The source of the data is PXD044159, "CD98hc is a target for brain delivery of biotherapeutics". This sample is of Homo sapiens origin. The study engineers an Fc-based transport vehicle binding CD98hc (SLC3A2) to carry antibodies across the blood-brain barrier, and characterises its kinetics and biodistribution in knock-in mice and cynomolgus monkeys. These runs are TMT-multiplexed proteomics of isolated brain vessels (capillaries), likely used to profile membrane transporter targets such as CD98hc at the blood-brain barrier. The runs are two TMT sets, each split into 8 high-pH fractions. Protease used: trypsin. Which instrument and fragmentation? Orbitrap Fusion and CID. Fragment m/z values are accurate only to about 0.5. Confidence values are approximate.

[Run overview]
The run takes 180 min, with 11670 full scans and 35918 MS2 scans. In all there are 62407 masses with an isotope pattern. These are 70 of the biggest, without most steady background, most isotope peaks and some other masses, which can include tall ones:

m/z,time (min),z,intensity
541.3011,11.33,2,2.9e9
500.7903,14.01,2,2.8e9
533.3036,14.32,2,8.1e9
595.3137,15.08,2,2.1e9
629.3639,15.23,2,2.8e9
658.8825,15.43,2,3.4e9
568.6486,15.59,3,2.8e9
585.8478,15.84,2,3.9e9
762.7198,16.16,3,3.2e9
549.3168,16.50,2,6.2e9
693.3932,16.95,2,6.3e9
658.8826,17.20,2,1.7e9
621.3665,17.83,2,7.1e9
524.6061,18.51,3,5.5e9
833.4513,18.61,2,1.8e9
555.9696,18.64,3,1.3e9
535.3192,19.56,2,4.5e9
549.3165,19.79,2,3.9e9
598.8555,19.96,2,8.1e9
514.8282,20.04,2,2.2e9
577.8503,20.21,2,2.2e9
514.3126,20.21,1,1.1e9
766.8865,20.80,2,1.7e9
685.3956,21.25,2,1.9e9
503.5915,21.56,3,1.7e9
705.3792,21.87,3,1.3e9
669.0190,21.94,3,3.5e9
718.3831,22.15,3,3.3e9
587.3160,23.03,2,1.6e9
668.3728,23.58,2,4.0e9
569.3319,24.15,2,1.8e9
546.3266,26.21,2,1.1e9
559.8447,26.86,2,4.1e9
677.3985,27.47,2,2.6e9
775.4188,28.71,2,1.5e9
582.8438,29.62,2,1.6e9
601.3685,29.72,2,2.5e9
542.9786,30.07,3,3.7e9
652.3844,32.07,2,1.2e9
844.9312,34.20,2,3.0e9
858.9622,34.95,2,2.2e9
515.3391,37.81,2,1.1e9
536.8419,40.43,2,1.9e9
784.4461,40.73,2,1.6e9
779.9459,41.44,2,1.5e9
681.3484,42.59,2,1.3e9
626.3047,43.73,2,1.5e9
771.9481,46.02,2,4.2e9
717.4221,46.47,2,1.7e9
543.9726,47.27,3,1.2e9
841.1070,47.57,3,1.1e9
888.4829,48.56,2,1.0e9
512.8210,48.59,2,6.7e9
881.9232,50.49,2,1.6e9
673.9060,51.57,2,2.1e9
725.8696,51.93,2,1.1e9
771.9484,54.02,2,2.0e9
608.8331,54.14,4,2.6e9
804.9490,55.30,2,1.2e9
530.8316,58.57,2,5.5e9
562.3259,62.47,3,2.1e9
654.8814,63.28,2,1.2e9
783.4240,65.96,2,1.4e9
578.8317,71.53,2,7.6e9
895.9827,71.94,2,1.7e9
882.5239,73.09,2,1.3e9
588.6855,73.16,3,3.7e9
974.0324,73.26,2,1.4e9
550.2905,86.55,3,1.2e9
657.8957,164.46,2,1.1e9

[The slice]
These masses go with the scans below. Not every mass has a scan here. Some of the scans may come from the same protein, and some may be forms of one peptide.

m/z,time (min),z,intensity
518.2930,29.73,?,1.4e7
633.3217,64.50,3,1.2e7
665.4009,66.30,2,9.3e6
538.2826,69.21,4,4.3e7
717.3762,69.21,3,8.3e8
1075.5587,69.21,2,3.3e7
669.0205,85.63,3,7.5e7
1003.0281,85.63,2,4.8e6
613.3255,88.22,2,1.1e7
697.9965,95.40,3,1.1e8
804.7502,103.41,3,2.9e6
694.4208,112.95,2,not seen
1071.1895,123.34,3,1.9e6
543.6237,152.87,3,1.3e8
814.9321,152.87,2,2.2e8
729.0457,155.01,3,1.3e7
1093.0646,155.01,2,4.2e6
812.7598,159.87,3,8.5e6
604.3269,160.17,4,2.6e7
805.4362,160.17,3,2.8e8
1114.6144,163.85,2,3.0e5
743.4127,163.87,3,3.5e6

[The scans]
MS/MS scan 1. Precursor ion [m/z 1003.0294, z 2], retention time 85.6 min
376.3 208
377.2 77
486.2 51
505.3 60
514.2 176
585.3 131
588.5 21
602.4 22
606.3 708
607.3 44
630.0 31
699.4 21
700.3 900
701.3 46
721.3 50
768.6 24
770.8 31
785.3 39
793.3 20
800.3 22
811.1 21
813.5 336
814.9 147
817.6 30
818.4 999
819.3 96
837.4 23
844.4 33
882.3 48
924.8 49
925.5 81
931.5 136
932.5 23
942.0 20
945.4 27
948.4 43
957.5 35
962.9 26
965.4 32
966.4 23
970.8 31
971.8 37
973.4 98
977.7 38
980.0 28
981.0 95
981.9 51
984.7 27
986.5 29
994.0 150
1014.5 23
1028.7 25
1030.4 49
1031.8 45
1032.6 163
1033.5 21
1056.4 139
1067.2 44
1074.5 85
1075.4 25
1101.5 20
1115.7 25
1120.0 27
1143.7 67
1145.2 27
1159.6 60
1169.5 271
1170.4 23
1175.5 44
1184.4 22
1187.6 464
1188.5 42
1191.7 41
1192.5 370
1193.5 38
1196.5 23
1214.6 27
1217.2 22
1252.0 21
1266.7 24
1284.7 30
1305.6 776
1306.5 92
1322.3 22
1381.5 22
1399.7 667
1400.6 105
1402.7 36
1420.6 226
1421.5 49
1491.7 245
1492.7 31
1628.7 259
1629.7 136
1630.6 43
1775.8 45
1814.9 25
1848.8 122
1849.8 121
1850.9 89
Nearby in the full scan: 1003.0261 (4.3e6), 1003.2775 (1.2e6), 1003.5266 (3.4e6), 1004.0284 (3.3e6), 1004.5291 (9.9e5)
Rank 1: (tmt)-FHADIC(cam)TLPDTEK(tmt)
P(correct): 0.99
Source protein: Albumin (ALB, P02769, Bos taurus), a common contaminant
Marked peaks: y(5)+ = 818.4, b(4)+ = 700.3, y(9)+ = 1305.6, y(3)+ = 606.3, b(10)+ = 1399.7, b(8)+ = 1187.6, y(8)+ = 1192.5, b(5)+ = 813.5, b(8)-H2O+ = 1169.5, y(12)+ = 1628.7, y(11)+ = 1491.7, y(10)+ = 1420.6, y(1)+ = 376.3, b(2)+ = 514.2, y(7)+ = 1032.6, precursor-H2O++ = 994.0, y(12)++ = 814.9, b(7)-H2O+ = 1056.4, y(6)+ = 931.5, b(3)+ = 585.3, b(10)+ isotope = 1400.6, b(6)+ = 973.4, y(5)+ isotope = 819.3, y(9)+ isotope = 1306.5, b(7)+ = 1074.5, b(1)+ = 377.2, y(2)+ = 505.3, a(8)+ = 1159.6, a(2)+ = 486.2, y(4)+ = 721.3, y(10)+ isotope = 1421.5, b(4)+ isotope = 701.3, y(3)+ isotope = 607.3, y(8)-NH3+ = 1175.5, b(8)+ isotope = 1188.5, y(8)+ isotope = 1193.5, y(10)-H2O+ = 1402.7, y(11)+ isotope = 1492.7, b(9)+ = 1284.7, b(7)+ isotope = 1075.4, b(8)-H2O+ isotope = 1170.4, y(6)+ isotope = 932.5, y(7)-H2O+ = 1014.5, y(5)-H2O+ = 800.3, y(7)+ isotope = 1033.5

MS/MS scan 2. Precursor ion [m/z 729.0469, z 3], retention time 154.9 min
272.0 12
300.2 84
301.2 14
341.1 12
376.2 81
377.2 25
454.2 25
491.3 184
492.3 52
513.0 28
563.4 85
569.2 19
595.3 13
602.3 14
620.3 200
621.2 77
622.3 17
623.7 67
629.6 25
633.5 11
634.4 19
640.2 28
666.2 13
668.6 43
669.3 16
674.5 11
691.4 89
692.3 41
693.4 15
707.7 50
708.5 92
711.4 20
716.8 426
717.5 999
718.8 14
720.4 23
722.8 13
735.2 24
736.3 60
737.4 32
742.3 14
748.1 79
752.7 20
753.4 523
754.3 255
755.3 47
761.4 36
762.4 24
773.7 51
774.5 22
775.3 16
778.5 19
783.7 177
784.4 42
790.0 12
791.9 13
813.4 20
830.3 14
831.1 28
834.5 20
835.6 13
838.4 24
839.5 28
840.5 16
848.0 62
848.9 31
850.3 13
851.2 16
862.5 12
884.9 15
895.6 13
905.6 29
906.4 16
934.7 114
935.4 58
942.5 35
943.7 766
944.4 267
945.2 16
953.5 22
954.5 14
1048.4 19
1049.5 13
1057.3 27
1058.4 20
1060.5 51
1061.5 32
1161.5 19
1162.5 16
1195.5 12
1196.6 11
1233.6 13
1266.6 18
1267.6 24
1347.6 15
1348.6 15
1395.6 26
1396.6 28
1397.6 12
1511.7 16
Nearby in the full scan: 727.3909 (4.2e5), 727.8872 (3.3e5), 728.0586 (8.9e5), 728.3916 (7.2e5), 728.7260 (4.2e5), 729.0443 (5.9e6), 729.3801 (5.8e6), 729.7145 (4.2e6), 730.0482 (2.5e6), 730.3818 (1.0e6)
Rank 1: DAIPENLPPLTADFAEDK(tmt)
P(correct): 0.99
Source protein: Albumin (ALB, P02769, Bos taurus), a common contaminant
Marked peaks: y(15)++ = 943.7, b(7)+ = 753.4, y(11)++ = 716.8, b(7)+ isotope = 754.3, y(3)+ = 620.3, y(2)+ = 491.3, b(15)++ = 783.7, y(15)-H2O++ = 934.7, y(4)+ = 691.4, y(8)++ = 563.4, b(3)+ = 300.2, y(1)+ = 376.2, y(3)+ isotope = 621.2, b(16)++ = 848.0, b(7)-NH3+ = 736.3, y(2)+ isotope = 492.3, b(10)+ = 1060.5, y(10)++ = 668.6, y(4)+ isotope = 692.3, b(7)-NH3+ isotope = 737.4, b(10)+ isotope = 1061.5, b(17)++ = 905.6, b(6)+ = 640.2, y(1)+ isotope = 377.2, y(5)+ = 838.4, y(6)+ = 953.5, y(6)+ isotope = 954.5

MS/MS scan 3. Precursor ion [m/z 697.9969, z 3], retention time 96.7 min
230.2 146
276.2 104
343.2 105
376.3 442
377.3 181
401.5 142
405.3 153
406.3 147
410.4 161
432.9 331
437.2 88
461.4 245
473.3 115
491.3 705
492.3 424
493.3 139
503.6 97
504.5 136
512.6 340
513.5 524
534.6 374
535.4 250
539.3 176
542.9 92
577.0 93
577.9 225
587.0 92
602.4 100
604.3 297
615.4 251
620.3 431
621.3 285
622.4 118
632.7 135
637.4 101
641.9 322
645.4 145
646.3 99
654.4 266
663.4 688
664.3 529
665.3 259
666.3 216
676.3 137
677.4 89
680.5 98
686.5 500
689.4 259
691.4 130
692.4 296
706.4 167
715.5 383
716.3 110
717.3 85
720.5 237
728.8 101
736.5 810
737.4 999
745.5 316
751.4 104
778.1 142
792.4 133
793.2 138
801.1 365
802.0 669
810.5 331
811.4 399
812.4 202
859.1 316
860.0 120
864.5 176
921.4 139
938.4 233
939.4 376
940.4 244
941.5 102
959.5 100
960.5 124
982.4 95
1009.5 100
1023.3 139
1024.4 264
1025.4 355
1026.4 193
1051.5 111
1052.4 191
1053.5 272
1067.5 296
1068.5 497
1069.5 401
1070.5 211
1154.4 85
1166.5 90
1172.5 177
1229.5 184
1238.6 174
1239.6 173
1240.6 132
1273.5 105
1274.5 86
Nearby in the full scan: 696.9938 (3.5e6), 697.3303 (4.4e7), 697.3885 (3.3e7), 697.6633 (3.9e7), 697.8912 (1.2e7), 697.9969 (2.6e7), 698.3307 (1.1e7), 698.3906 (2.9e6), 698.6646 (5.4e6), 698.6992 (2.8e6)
Rank 1: (tmt)-YNGVFQECCQAEDK(tmt)
P(correct): 0.90
Source protein: Albumin (ALB, P02769, Bos taurus), a common contaminant
Marked peaks: y(2)+ = 491.3, b(4)+ = 663.4, y(7)++ = 513.5, y(1)+ = 376.3, y(3)+ = 620.3, y(10)++ = 715.5, b(7)++ = 534.6, b(12)++ = 801.1, y(7)+ = 1025.4, b(5)+ = 810.5, y(9)++ = 641.9, b(13)++ = 859.1, b(7)+ = 1067.5, b(6)+ = 938.4, y(8)++ = 577.9, y(7)+ isotope = 1026.4, b(4)-H2O+ = 645.4, b(6)-NH3+ = 921.4, b(5)-H2O+ or b(12)-H2O++ = 792.4, y(4)+ = 691.4, y(2)-H2O+ = 473.3, b(9)+ = 1273.5, b(9)++ = 637.4, y(3)-H2O+ = 602.4, b(9)+ isotope = 1274.5, y(8)+ = 1154.4

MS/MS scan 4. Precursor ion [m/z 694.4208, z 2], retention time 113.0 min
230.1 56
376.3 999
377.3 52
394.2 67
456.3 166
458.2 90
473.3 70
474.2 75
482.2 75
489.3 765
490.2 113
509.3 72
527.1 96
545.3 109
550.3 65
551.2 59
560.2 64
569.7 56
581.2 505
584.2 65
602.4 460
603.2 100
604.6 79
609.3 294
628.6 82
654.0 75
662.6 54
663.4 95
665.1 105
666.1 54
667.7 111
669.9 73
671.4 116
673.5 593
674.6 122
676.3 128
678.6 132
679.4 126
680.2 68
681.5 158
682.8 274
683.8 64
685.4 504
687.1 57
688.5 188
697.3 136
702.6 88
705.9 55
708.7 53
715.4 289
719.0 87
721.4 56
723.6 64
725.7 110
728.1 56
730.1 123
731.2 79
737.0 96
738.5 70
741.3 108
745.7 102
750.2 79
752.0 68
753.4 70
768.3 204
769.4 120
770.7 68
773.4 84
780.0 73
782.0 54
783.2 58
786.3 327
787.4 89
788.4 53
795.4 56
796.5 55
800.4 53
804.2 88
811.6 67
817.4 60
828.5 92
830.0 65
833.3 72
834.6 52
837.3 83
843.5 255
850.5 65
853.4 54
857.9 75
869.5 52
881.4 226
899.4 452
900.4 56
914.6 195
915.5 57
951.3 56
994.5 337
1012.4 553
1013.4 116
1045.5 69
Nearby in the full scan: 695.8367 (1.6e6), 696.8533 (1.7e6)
Rank 1: GTDTVAGLALIK(tmt)
P(correct): 0.99
Source protein: Nicotinamide phosphoribosyltransferase (NAMPT, P43490)
Marked peaks: y(1)+ = 376.3, y(2)+ = 489.3, y(4)+ = 673.5, b(11)+ = 1012.4, precursor-H2O++ = 685.4, y(3)+ = 602.4, b(10)+ = 899.4, b(11)-H2O+ = 994.5, b(9)+ = 786.3, b(8)+ = 715.4, y(6)+ = 843.5, b(10)-H2O+ = 881.4, b(9)-H2O+ = 768.3, y(7)+ = 914.6, b(8)-H2O+ = 697.3, y(4)+ isotope = 674.6, b(11)+ isotope = 1013.4, y(2)+ isotope = 490.2, b(6)+ = 545.3, y(3)+ isotope = 603.2, b(6)-H2O+ = 527.1, b(9)+ isotope = 787.4, b(5)+ = 474.2, b(7)-H2O+ = 584.2, y(7)+ isotope = 915.5, b(10)+ isotope = 900.4, y(1)+ isotope = 377.3

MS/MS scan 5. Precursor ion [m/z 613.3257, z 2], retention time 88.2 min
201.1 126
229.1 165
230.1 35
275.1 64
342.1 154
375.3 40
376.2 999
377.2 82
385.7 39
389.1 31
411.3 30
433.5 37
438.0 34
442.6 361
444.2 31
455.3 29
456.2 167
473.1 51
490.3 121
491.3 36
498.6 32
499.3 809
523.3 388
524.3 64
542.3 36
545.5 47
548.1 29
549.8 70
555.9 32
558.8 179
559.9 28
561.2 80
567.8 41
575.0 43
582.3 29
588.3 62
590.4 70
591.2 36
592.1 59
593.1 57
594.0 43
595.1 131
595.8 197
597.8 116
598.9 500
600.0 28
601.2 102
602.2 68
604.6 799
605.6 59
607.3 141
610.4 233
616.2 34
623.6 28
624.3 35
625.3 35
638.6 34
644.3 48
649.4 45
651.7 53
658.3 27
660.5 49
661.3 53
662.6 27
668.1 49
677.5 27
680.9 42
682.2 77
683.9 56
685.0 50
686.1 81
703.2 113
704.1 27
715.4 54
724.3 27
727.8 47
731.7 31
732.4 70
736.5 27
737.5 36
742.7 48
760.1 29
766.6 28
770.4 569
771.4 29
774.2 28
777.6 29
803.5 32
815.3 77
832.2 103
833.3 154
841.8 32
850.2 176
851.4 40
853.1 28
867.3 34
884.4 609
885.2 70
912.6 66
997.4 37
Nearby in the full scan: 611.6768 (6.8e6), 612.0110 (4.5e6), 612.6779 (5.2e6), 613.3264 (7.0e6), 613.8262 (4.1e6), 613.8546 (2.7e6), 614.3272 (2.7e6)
Rank 1: DLLNC(cam)SFK(tmt)
P(correct): 0.99
Source protein: Nicotinamide phosphoribosyltransferase (NAMPT, P43490)
Marked peaks: y(1)+ = 376.2, y(6)++ = 499.3, precursor-H2O++ = 604.6, y(5)+ = 884.4, y(4)+ = 770.4, y(2)+ = 523.3, y(5)++ = 442.6, y(3)+ = 610.4, b(7)+ = 850.2, b(4)+ = 456.2, b(2)+ = 229.1, b(7)-NH3+ = 833.3, b(3)+ = 342.1, a(2)+ = 201.1, y(6)-H2O++ = 490.3, b(6)+ = 703.2, b(7)-H2O+ = 832.2, y(1)+ isotope = 377.2, b(6)-NH3+ = 686.1, y(5)+ isotope = 885.2, y(2)+ isotope = 524.3, b(7)+ isotope = 851.4, y(6)+ = 997.4, b(5)+ = 616.2, y(4)+ isotope = 771.4, b(6)+ isotope = 704.1

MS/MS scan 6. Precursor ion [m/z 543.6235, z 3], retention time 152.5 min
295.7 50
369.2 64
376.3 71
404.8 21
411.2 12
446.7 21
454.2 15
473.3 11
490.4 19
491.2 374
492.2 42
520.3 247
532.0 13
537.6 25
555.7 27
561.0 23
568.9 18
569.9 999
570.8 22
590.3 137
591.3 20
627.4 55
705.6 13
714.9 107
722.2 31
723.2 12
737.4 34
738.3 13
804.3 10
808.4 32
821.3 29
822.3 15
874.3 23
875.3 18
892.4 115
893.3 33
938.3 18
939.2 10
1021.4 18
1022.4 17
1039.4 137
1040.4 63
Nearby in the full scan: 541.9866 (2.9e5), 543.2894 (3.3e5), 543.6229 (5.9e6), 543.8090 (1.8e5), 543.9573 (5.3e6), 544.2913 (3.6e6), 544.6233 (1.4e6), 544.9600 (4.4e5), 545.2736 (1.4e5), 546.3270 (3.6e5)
Rank 1: TVMENFVAFVDK(tmt)
P(correct): 0.99
Source protein: Albumin (ALB, P02769, Bos taurus), a common contaminant
Marked peaks: b(10)++ = 569.9, y(2)+ = 491.2, b(9)++ = 520.3, b(9)+ = 1039.4, y(3)+ = 590.3, b(8)+ = 892.4, y(10)++ = 714.9, y(1)+ = 376.3, y(4)++ = 369.2, b(9)+ isotope = 1040.4, b(11)++ = 627.4, y(3)++ = 295.7, y(2)+ isotope = 492.2, y(4)+ = 737.4, b(8)+ isotope = 893.3, y(5)+ = 808.4, b(6)+ = 722.2, b(7)+ = 821.3, precursor-H2O+++ = 537.6, b(8)-H2O+ = 874.3, y(5)++ = 404.8, b(8)++ = 446.7, y(3)+ isotope = 591.3, b(7)+ isotope = 822.3, y(4)+ isotope = 738.3, b(6)+ isotope = 723.2

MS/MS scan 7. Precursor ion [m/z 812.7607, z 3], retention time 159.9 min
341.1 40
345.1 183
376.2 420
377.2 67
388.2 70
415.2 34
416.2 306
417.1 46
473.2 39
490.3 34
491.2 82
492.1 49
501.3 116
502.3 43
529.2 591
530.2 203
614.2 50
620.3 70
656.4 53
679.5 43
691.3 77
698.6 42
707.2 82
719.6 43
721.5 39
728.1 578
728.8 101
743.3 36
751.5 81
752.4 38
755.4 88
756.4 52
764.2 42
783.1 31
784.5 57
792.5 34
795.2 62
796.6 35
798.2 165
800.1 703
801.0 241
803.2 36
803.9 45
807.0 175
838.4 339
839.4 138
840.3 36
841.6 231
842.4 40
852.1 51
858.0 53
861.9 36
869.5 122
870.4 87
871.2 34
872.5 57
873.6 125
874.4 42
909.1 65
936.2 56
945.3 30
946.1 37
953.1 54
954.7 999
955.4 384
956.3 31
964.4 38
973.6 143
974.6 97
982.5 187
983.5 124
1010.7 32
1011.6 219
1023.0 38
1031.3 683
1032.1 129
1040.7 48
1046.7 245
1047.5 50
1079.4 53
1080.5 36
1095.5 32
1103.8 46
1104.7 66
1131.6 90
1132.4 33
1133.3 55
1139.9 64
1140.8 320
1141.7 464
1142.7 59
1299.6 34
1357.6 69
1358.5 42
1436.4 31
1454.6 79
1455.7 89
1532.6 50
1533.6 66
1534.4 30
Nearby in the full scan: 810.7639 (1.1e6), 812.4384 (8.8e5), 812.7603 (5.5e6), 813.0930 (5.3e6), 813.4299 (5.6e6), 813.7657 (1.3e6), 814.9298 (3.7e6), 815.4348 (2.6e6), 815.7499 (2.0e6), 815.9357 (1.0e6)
Compared with scan 2, this peptide measures about 251.14 Da heavier. Shared peaks include scan 2's y(1)+, y(2)+, y(3)+, y(4)+ and y(5)+. Moved by the same mass, divided by the ion's charge: that scan's b(16)++ to 973.6, b(17)++ to 1031.3.
Rank 1: (tmt)-DAIPENLPPLTADFAEDK(tmt) plus a sodium ion in place of a proton (+21.982 Da), site not determined
P(correct): 0.90
Source protein: Albumin (ALB, P02769, Bos taurus), a common contaminant
Marked peaks: y(15)++ = 954.7, b(13)++ = 800.1, b(17)++ = 1031.3, b(3)+ = 529.2, y(11)++ = 728.1, y(1)+ = 376.2, y(5)+ = 838.4, b(2)+ = 416.2, y(17)++ = 1046.7, y(13)++ = 841.6, b(3)+ isotope = 530.2, b(7)+ = 982.5, b(1)+ = 345.1, precursor-H2O+++ = 807.0, b(16)++ = 973.6, y(5)+ isotope = 839.4, b(14)++ = 873.6, b(7)+ isotope = 983.5, b(6)+ = 869.5, a(3)+ = 501.3, y(11)+ isotope = 1455.7, b(5)+ = 755.4, b(6)+ isotope = 870.4, y(2)+ = 491.2, y(11)+ = 1454.6, y(4)+ = 691.3, a(2)+ = 388.2, y(3)+ = 620.3, y(10)+ = 1357.6, y(1)+ isotope = 377.2, y(12)++ = 784.5, b(5)+ isotope = 756.4, b(2)+ isotope = 417.1, y(10)++ = 679.5, y(10)+ isotope = 1358.5, y(2)-H2O+ = 473.2

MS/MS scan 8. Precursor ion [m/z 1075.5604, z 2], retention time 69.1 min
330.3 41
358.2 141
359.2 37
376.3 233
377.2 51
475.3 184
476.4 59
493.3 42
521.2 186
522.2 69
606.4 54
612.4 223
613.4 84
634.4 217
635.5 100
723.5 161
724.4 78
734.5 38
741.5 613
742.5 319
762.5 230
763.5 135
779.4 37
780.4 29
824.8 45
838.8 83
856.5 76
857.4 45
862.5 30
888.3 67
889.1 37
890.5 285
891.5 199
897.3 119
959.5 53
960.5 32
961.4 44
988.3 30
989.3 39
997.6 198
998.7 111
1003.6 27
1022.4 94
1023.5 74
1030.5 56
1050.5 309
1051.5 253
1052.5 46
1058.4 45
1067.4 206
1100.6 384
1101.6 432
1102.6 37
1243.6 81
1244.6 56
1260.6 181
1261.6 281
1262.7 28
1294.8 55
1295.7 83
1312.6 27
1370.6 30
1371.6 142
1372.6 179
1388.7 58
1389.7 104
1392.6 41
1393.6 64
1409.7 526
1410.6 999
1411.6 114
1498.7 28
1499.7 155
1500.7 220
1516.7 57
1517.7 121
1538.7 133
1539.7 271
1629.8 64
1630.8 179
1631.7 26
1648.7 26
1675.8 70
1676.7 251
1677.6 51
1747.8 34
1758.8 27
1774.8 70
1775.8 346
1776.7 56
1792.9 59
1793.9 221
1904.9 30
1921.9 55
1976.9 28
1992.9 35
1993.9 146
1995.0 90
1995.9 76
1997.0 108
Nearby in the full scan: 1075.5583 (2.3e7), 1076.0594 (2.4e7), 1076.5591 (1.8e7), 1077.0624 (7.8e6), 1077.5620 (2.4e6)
Rank 1: (tmt)-QYLQQC(cam)PFDEHVK(tmt)
P(correct): 0.99
Source protein: Albumin (ALB, P02769, Bos taurus), a common contaminant
Marked peaks: y(4)+ = 741.5, b(9)+ = 1409.7, y(7)+ = 1100.6, y(12)-NH3+ = 1775.8, y(4)+ isotope = 742.5, b(6)+ = 1050.5, b(5)+ = 890.5, b(6)+ isotope = 1051.5, y(1)+ = 376.3, b(4)+ = 762.5, y(3)+ = 612.4, b(3)+ = 634.4, precursor-NH3++ = 1067.4, b(5)+ isotope = 891.5, b(2)+ = 521.2, y(2)+ = 475.3, y(8)+ = 1260.6, y(4)-H2O+ = 723.5, y(10)-NH3+ = 1499.7, y(9)-NH3+ = 1371.6, b(1)+ = 358.2, b(4)+ isotope = 763.5, b(10)+ = 1538.7, b(3)+ isotope = 635.5, y(3)+ isotope = 613.4, y(8)-NH3+ = 1243.6, y(5)+ = 856.5, b(12)+ = 1774.8, b(11)+ = 1675.8, b(2)+ isotope = 522.2, y(11)+ = 1629.8, y(12)+ = 1792.9, y(2)+ isotope = 476.4, y(9)+ = 1388.7, y(10)+ = 1516.7, y(8)-NH3+ isotope = 1244.6, y(12)-NH3+ isotope = 1776.7, b(8)+ = 1294.8, a(3)+ = 606.4, y(1)+ isotope = 377.2, y(5)+ isotope = 857.4, a(2)+ = 493.3, b(9)-NH3+ = 1392.6, a(1)+ = 330.3, a(4)+ = 734.5, y(9)-H2O+ = 1370.6, a(5)+ = 862.5, y(10)-H2O+ = 1498.7, y(6)+ = 1003.6

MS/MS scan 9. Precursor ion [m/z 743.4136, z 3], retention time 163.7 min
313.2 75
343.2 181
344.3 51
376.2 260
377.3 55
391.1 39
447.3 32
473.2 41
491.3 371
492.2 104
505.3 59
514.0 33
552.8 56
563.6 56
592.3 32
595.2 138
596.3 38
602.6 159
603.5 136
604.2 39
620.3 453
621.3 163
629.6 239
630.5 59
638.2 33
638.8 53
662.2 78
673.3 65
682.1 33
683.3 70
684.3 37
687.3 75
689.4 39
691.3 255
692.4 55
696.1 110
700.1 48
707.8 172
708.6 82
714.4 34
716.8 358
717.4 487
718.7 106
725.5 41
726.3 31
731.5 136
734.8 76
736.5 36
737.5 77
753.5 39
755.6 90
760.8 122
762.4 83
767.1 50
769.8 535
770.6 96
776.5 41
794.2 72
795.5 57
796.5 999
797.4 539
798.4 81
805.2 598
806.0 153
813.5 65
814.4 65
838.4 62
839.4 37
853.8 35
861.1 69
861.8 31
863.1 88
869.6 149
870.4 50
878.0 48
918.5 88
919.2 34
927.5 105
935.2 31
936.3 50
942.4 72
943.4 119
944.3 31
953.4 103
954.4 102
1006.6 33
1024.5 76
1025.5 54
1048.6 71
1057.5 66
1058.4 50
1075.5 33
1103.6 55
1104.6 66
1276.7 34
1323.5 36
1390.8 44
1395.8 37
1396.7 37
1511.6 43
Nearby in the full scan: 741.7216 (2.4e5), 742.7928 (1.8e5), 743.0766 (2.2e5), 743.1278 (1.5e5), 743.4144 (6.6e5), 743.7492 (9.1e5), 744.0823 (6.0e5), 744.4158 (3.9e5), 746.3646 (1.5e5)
Compared with scan 2, this peptide measures about 43.10 Da heavier. Recurring here: scan 2's y(1)+, y(2)+, y(3)+, y(4)+, y(5)+, y(6)+, y(11)++ and y(15)++. Moved by the same mass, divided by the ion's charge: scan 2's b(3)+ to 343.2 (b(1)+ here), b(6)+ to 683.3 (b(4)+ here), b(7)+ to 796.5 (b(5)+ here), b(10)+ to 1103.6 (b(8)+ here), b(15)++ to 805.2 (b(13)++ here).
Rank 1: (tmt)-IPENLPPLTADFAEDK(tmt)
P(correct): 0.99
Source protein: Albumin (ALB, P02769, Bos taurus), a common contaminant
Marked peaks: b(5)+ = 796.5, b(13)++ = 805.2, b(5)+ isotope = 797.4, b(12)++ = 769.8, y(3)+ = 620.3, y(2)+ = 491.3, y(11)++ = 716.8, y(1)+ = 376.2, y(4)+ = 691.3, b(10)-H2O++ = 629.6, b(1)+ = 343.2, y(3)+ isotope = 621.3, b(14)++ = 869.6, y(15)++ = 943.4, b(11)++ = 696.1, b(15)++ = 927.5, y(2)+ isotope = 492.2, y(6)+ = 953.4, y(7)+ = 1024.5, b(4)+ = 683.3, y(5)+ = 838.4, y(1)+ isotope = 377.3, b(8)+ = 1103.6, y(4)+ isotope = 692.4, y(7)+ isotope = 1025.5, b(11)+ = 1390.8, y(5)+ isotope = 839.4, b(4)+ isotope = 684.3

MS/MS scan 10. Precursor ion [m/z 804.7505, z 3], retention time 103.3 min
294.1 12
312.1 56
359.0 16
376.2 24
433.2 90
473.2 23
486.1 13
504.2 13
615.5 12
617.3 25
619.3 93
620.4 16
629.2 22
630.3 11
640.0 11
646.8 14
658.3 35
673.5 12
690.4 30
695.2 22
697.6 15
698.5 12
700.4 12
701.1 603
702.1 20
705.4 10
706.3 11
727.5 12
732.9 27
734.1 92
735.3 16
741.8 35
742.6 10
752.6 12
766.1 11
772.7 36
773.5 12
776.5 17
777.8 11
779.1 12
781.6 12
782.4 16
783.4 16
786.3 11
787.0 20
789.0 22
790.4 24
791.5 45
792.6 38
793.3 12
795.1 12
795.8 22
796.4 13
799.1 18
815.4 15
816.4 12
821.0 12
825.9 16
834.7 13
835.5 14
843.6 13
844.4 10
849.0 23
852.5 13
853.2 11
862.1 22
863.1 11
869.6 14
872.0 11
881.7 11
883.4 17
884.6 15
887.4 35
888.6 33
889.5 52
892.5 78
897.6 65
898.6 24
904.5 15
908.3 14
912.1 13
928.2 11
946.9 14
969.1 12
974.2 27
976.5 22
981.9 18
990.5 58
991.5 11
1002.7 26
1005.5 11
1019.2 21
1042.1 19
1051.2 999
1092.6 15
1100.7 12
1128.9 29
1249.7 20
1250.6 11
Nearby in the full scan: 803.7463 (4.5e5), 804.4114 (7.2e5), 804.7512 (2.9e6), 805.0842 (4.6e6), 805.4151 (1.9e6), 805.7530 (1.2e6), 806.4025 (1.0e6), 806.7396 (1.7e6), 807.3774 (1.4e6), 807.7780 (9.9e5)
Rank 1: DPVPGYSVPAAEHSTITAWGK(tmt)
P(correct): 0.99
Source protein: Nicotinamide phosphoribosyltransferase (NAMPT, P43490)
Marked peaks: y(18)++ = 1051.2, y(18)+++ = 701.1, y(3)+ = 619.3, y(19)+++ = 734.1, y(2)+ = 433.2, y(15)++ = 892.5, b(18)++ = 897.6, b(19)++ = 990.5, b(3)+ = 312.1, y(5)+ = 791.5, y(6)-NH3+ = 887.4, y(4)+ = 690.4, y(16)++ = 974.2, y(17)++ = 1002.7, y(13)-H2O++ = 790.4, y(1)+ = 376.2, y(14)++ = 849.0, b(17)++ = 862.1, b(6)+ = 629.2, y(3)+ isotope = 620.4, b(6)+ isotope = 630.3

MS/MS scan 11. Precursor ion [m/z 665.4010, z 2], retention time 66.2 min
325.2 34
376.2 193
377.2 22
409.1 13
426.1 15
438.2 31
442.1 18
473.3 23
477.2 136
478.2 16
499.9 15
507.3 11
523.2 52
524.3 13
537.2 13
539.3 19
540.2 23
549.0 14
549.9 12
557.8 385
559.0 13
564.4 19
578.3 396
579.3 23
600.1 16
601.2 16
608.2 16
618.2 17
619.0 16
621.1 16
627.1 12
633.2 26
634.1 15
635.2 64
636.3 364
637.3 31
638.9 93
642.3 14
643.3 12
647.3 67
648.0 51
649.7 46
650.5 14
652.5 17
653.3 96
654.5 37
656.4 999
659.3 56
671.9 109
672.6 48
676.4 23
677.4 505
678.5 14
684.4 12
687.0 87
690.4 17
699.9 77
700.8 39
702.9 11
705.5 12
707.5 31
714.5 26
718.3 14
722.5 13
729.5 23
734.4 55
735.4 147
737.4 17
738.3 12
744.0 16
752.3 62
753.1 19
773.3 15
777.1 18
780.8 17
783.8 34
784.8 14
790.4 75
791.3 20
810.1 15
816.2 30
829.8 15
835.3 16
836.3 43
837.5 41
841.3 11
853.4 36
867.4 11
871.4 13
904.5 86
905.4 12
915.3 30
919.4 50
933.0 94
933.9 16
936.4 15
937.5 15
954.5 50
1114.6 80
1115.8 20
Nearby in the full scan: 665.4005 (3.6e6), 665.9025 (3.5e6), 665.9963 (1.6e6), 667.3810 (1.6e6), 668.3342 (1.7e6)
Rank 1: QSPINIVTTK(tmt)
P(correct): 0.99
Source protein: Carbonic anhydrase 4 (CA4, P22748)
Marked peaks: precursor-H2O++ = 656.4, y(4)+ = 677.4, y(3)+ = 578.3, y(8)++ = 557.8, b(6)-NH3+ = 636.3, y(1)+ = 376.2, b(7)-NH3+ = 735.4, y(2)+ = 477.2, b(6)+ = 653.3, y(6)+ = 904.5, y(8)+ = 1114.6, y(5)+ = 790.4, b(6)-H2O+ = 635.2, b(7)+ = 752.3, y(4)-H2O+ = 659.3, b(7)-H2O+ = 734.4, b(5)-NH3+ = 523.2, b(9)+ = 954.5, b(8)-NH3+ = 836.3, b(6)+ isotope = 654.5, b(8)+ = 853.4, b(6)-NH3+ isotope = 637.3, b(5)+ = 540.2, y(3)+ isotope = 579.3, y(1)+ isotope = 377.2, y(5)+ isotope = 791.3, y(2)+ isotope = 478.2, y(4)+ isotope = 678.5, b(5)-NH3+ isotope = 524.3, y(6)+ isotope = 905.4

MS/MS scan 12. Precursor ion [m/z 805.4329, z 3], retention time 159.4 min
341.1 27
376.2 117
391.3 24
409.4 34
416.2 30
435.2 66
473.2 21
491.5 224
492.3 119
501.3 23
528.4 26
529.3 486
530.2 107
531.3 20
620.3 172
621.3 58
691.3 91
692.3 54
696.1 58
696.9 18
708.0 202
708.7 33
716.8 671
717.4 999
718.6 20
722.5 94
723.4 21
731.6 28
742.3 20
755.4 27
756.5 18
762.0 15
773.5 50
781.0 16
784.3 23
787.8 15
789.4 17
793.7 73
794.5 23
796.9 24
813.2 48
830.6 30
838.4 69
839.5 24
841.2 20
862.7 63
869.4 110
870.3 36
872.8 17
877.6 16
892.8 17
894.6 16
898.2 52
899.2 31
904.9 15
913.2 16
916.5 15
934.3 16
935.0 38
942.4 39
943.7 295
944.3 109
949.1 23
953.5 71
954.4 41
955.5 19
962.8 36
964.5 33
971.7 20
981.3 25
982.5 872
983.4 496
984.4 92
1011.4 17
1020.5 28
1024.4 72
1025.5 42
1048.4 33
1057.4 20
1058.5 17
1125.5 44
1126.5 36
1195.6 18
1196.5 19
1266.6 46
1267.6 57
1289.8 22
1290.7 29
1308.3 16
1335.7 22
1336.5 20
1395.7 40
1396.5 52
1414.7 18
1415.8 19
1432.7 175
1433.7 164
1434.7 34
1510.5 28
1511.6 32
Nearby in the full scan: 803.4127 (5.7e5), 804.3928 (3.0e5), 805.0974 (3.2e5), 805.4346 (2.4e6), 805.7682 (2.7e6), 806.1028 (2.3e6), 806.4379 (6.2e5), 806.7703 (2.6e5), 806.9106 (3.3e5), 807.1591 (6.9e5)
Relative to scan 2, this peptide measures about 229.16 Da heavier. The peaks in common include scan 2's y(1)+, y(3)+, y(4)+, y(5)+, y(11)++ and y(15)++. Shifted by that mass: scan 2's b(3)+ to 529.3, b(6)+ to 869.4, b(7)+ to 982.5, b(10)+ to 1289.8.
Rank 1: (tmt)-DAIPENLPPLTADFAEDK(tmt)
P(correct): 0.99
Source protein: Albumin (ALB, P02769, Bos taurus), a common contaminant
Marked peaks: b(7)+ = 982.5, y(11)++ = 716.8, b(7)+ isotope = 983.4, b(3)+ = 529.3, y(15)++ = 943.7, y(11)-H2O++ = 708.0, y(11)+ = 1432.7, y(3)+ = 620.3, y(11)+ isotope = 1433.7, y(1)+ = 376.2, b(6)+ = 869.4, b(3)+ isotope = 530.2, b(12)-H2O++ = 722.5, y(4)+ = 691.3, y(7)+ = 1024.4, y(5)+ = 838.4, y(3)+ isotope = 621.3, y(12)++ = 773.5, y(8)+ = 1125.5, y(7)+ isotope = 1025.5, y(8)+ isotope = 1126.5, b(6)+ isotope = 870.3, b(7)-H2O+ = 964.5, b(2)+ = 416.2, y(13)++ = 830.6, b(5)+ = 755.4, y(5)+ isotope = 839.5, a(3)+ = 501.3, b(10)+ = 1289.8, y(10)+ = 1335.7, y(2)-H2O+ = 473.2, y(10)+ isotope = 1336.5

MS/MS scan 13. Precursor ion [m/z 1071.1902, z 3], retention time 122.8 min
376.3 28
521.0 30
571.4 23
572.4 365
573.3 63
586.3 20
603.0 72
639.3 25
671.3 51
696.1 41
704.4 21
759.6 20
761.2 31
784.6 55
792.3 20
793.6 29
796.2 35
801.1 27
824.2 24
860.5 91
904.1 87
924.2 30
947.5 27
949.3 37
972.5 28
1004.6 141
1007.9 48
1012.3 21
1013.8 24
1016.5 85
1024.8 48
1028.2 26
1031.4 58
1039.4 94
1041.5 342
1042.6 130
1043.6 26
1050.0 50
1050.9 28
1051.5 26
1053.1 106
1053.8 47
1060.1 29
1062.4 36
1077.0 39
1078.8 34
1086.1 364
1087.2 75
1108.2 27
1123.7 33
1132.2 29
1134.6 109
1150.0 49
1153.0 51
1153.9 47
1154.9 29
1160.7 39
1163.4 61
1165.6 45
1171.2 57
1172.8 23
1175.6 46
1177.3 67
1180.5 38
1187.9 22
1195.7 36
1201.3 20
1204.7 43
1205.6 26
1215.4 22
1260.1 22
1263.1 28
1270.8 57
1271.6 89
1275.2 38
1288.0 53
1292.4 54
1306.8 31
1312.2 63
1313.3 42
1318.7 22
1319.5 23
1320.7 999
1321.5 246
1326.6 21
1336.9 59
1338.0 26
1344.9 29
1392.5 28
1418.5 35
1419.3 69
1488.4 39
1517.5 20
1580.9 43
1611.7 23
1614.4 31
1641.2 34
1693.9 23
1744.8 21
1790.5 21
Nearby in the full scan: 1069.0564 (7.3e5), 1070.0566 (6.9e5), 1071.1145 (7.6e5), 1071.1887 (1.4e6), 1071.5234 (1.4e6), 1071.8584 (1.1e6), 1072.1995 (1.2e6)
Rank 1: (tmt)-AESHWC(cam)YEVQAESSNYPC(cam)LVPVK(tmt)
P(correct): 0.99
Source protein: Carbonic anhydrase 4 (CA4, P22748)
Marked peaks: b(20)++ = 1320.7, y(3)+ = 572.4, b(16)++ = 1086.1, y(7)+ = 1041.5, b(15)++ = 1004.6, y(7)+ isotope = 1042.6, b(17)++ = 1134.6, b(12)++ = 860.5, b(13)++ = 904.1, y(16)-NH3++ or y(16)-H2O++ = 1016.5, y(3)+ isotope = 573.3, b(7)+ = 1163.4, y(5)+ = 784.6, b(8)+ = 1292.4, y(4)+ = 671.3, y(8)+ = 1204.7, b(22)++ = 1418.5, y(1)+ = 376.3, b(14)++ = 947.5, y(8)+ isotope = 1205.6, y(9)+ = 1318.7

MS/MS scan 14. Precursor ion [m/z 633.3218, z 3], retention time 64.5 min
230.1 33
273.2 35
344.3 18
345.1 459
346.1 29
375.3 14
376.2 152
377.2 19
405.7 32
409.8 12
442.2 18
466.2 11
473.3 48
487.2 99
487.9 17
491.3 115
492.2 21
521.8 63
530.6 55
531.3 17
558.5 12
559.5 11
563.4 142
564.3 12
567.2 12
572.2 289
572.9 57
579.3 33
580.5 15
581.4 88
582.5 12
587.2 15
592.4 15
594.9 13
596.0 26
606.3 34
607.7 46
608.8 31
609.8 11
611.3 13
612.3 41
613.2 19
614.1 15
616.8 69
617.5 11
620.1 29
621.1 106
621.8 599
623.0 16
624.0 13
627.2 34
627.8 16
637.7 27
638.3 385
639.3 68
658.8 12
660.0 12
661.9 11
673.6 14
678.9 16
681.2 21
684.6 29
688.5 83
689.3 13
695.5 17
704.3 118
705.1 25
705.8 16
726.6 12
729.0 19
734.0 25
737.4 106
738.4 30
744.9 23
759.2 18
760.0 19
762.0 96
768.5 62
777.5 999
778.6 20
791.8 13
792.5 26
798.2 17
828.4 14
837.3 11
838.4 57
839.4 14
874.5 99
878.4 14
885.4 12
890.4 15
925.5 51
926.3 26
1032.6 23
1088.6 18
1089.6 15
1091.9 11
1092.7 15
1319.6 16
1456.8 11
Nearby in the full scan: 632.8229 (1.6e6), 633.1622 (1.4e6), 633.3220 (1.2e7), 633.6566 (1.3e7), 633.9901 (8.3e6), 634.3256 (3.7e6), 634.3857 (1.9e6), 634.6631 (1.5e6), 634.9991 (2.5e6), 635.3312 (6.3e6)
Rank 1: (tmt)-DPHAC(cam)YSTVFDK(tmt)
P(correct): 0.99
Source protein: Albumin (ALB, P02769, Bos taurus), a common contaminant
Marked peaks: y(11)++ = 777.5, b(9)-H2O++ = 621.8, b(1)+ = 345.1, y(3)+ = 638.3, b(8)-H2O++ = 572.2, y(1)+ = 376.2, b(10)++ = 704.3, y(2)+ = 491.3, y(4)+ = 737.4, b(6)++ = 487.2, b(11)++ = 762.0, b(8)++ = 581.4, y(3)+ isotope = 639.3, b(7)-H2O++ = 521.8, y(11)-H2O++ = 768.5, y(5)+ = 838.4, b(7)++ = 530.6, y(6)+ = 925.5, y(2)-H2O+ = 473.3, b(3)+ = 579.3, b(5)++ = 405.7, y(4)+ isotope = 738.4, y(2)+ isotope = 492.2, y(1)+ isotope = 377.2, y(5)+ isotope = 839.4

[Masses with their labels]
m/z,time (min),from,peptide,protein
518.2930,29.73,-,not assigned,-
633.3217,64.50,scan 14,(tmt)-DPHAC(cam)YSTVFDK(tmt),"ALB of Bos taurus, a contaminant"
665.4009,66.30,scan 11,QSPINIVTTK(tmt),CA4
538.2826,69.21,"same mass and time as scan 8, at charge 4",(tmt)-QYLQQC(cam)PFDEHVK(tmt),"ALB of Bos taurus, a contaminant"
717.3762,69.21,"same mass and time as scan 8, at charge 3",(tmt)-QYLQQC(cam)PFDEHVK(tmt),"ALB of Bos taurus, a contaminant"
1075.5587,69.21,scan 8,(tmt)-QYLQQC(cam)PFDEHVK(tmt),"ALB of Bos taurus, a contaminant"
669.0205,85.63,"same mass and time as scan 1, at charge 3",(tmt)-FHADIC(cam)TLPDTEK(tmt),"ALB of Bos taurus, a contaminant"
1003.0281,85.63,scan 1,(tmt)-FHADIC(cam)TLPDTEK(tmt),"ALB of Bos taurus, a contaminant"
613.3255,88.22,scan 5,DLLNC(cam)SFK(tmt),NAMPT
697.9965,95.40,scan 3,(tmt)-YNGVFQECCQAEDK(tmt),"ALB of Bos taurus, a contaminant"
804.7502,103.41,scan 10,DPVPGYSVPAAEHSTITAWGK(tmt),NAMPT
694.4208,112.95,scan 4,GTDTVAGLALIK(tmt),NAMPT
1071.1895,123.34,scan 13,(tmt)-AESHWC(cam)YEVQAESSNYPC(cam)LVPVK(tmt),CA4
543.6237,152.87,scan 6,TVMENFVAFVDK(tmt),"ALB of Bos taurus, a contaminant"
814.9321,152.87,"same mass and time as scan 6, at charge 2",TVMENFVAFVDK(tmt),"ALB of Bos taurus, a contaminant"
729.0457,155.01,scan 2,DAIPENLPPLTADFAEDK(tmt),"ALB of Bos taurus, a contaminant"
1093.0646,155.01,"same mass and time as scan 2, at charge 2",DAIPENLPPLTADFAEDK(tmt),"ALB of Bos taurus, a contaminant"
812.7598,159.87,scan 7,(tmt)-DAIPENLPPLTADFAEDK(tmt) with a sodium ion in place of a proton (+21.982 Da); the site is not settled,"ALB of Bos taurus, a contaminant"
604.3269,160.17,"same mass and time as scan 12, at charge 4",(tmt)-DAIPENLPPLTADFAEDK(tmt),"ALB of Bos taurus, a contaminant"
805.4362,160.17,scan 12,(tmt)-DAIPENLPPLTADFAEDK(tmt),"ALB of Bos taurus, a contaminant"
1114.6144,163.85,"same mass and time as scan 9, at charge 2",(tmt)-IPENLPPLTADFAEDK(tmt),"ALB of Bos taurus, a contaminant"
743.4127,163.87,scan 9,(tmt)-IPENLPPLTADFAEDK(tmt),"ALB of Bos taurus, a contaminant"

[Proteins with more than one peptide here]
- Scans 1, 2, 3, 6, 7, 8, 9, 12 and 14: 7 peptides of Albumin (ALB, P02769, Bos taurus), a common contaminant. These scans cover residues 53-65, 184-197, 319-336, 388-399, 532-544 and 569-580 of its 607 residues.
- Scans 4, 5 and 10: 3 peptides of Nicotinamide phosphoribosyltransferase (NAMPT, P43490). These scans cover residues 217-228, 235-255 and 393-400 of its 491 residues.
- Scans 11 and 13: 2 peptides of Carbonic anhydrase 4 (CA4, P22748). These scans cover residues 19-41 and 51-60 of its 312 residues.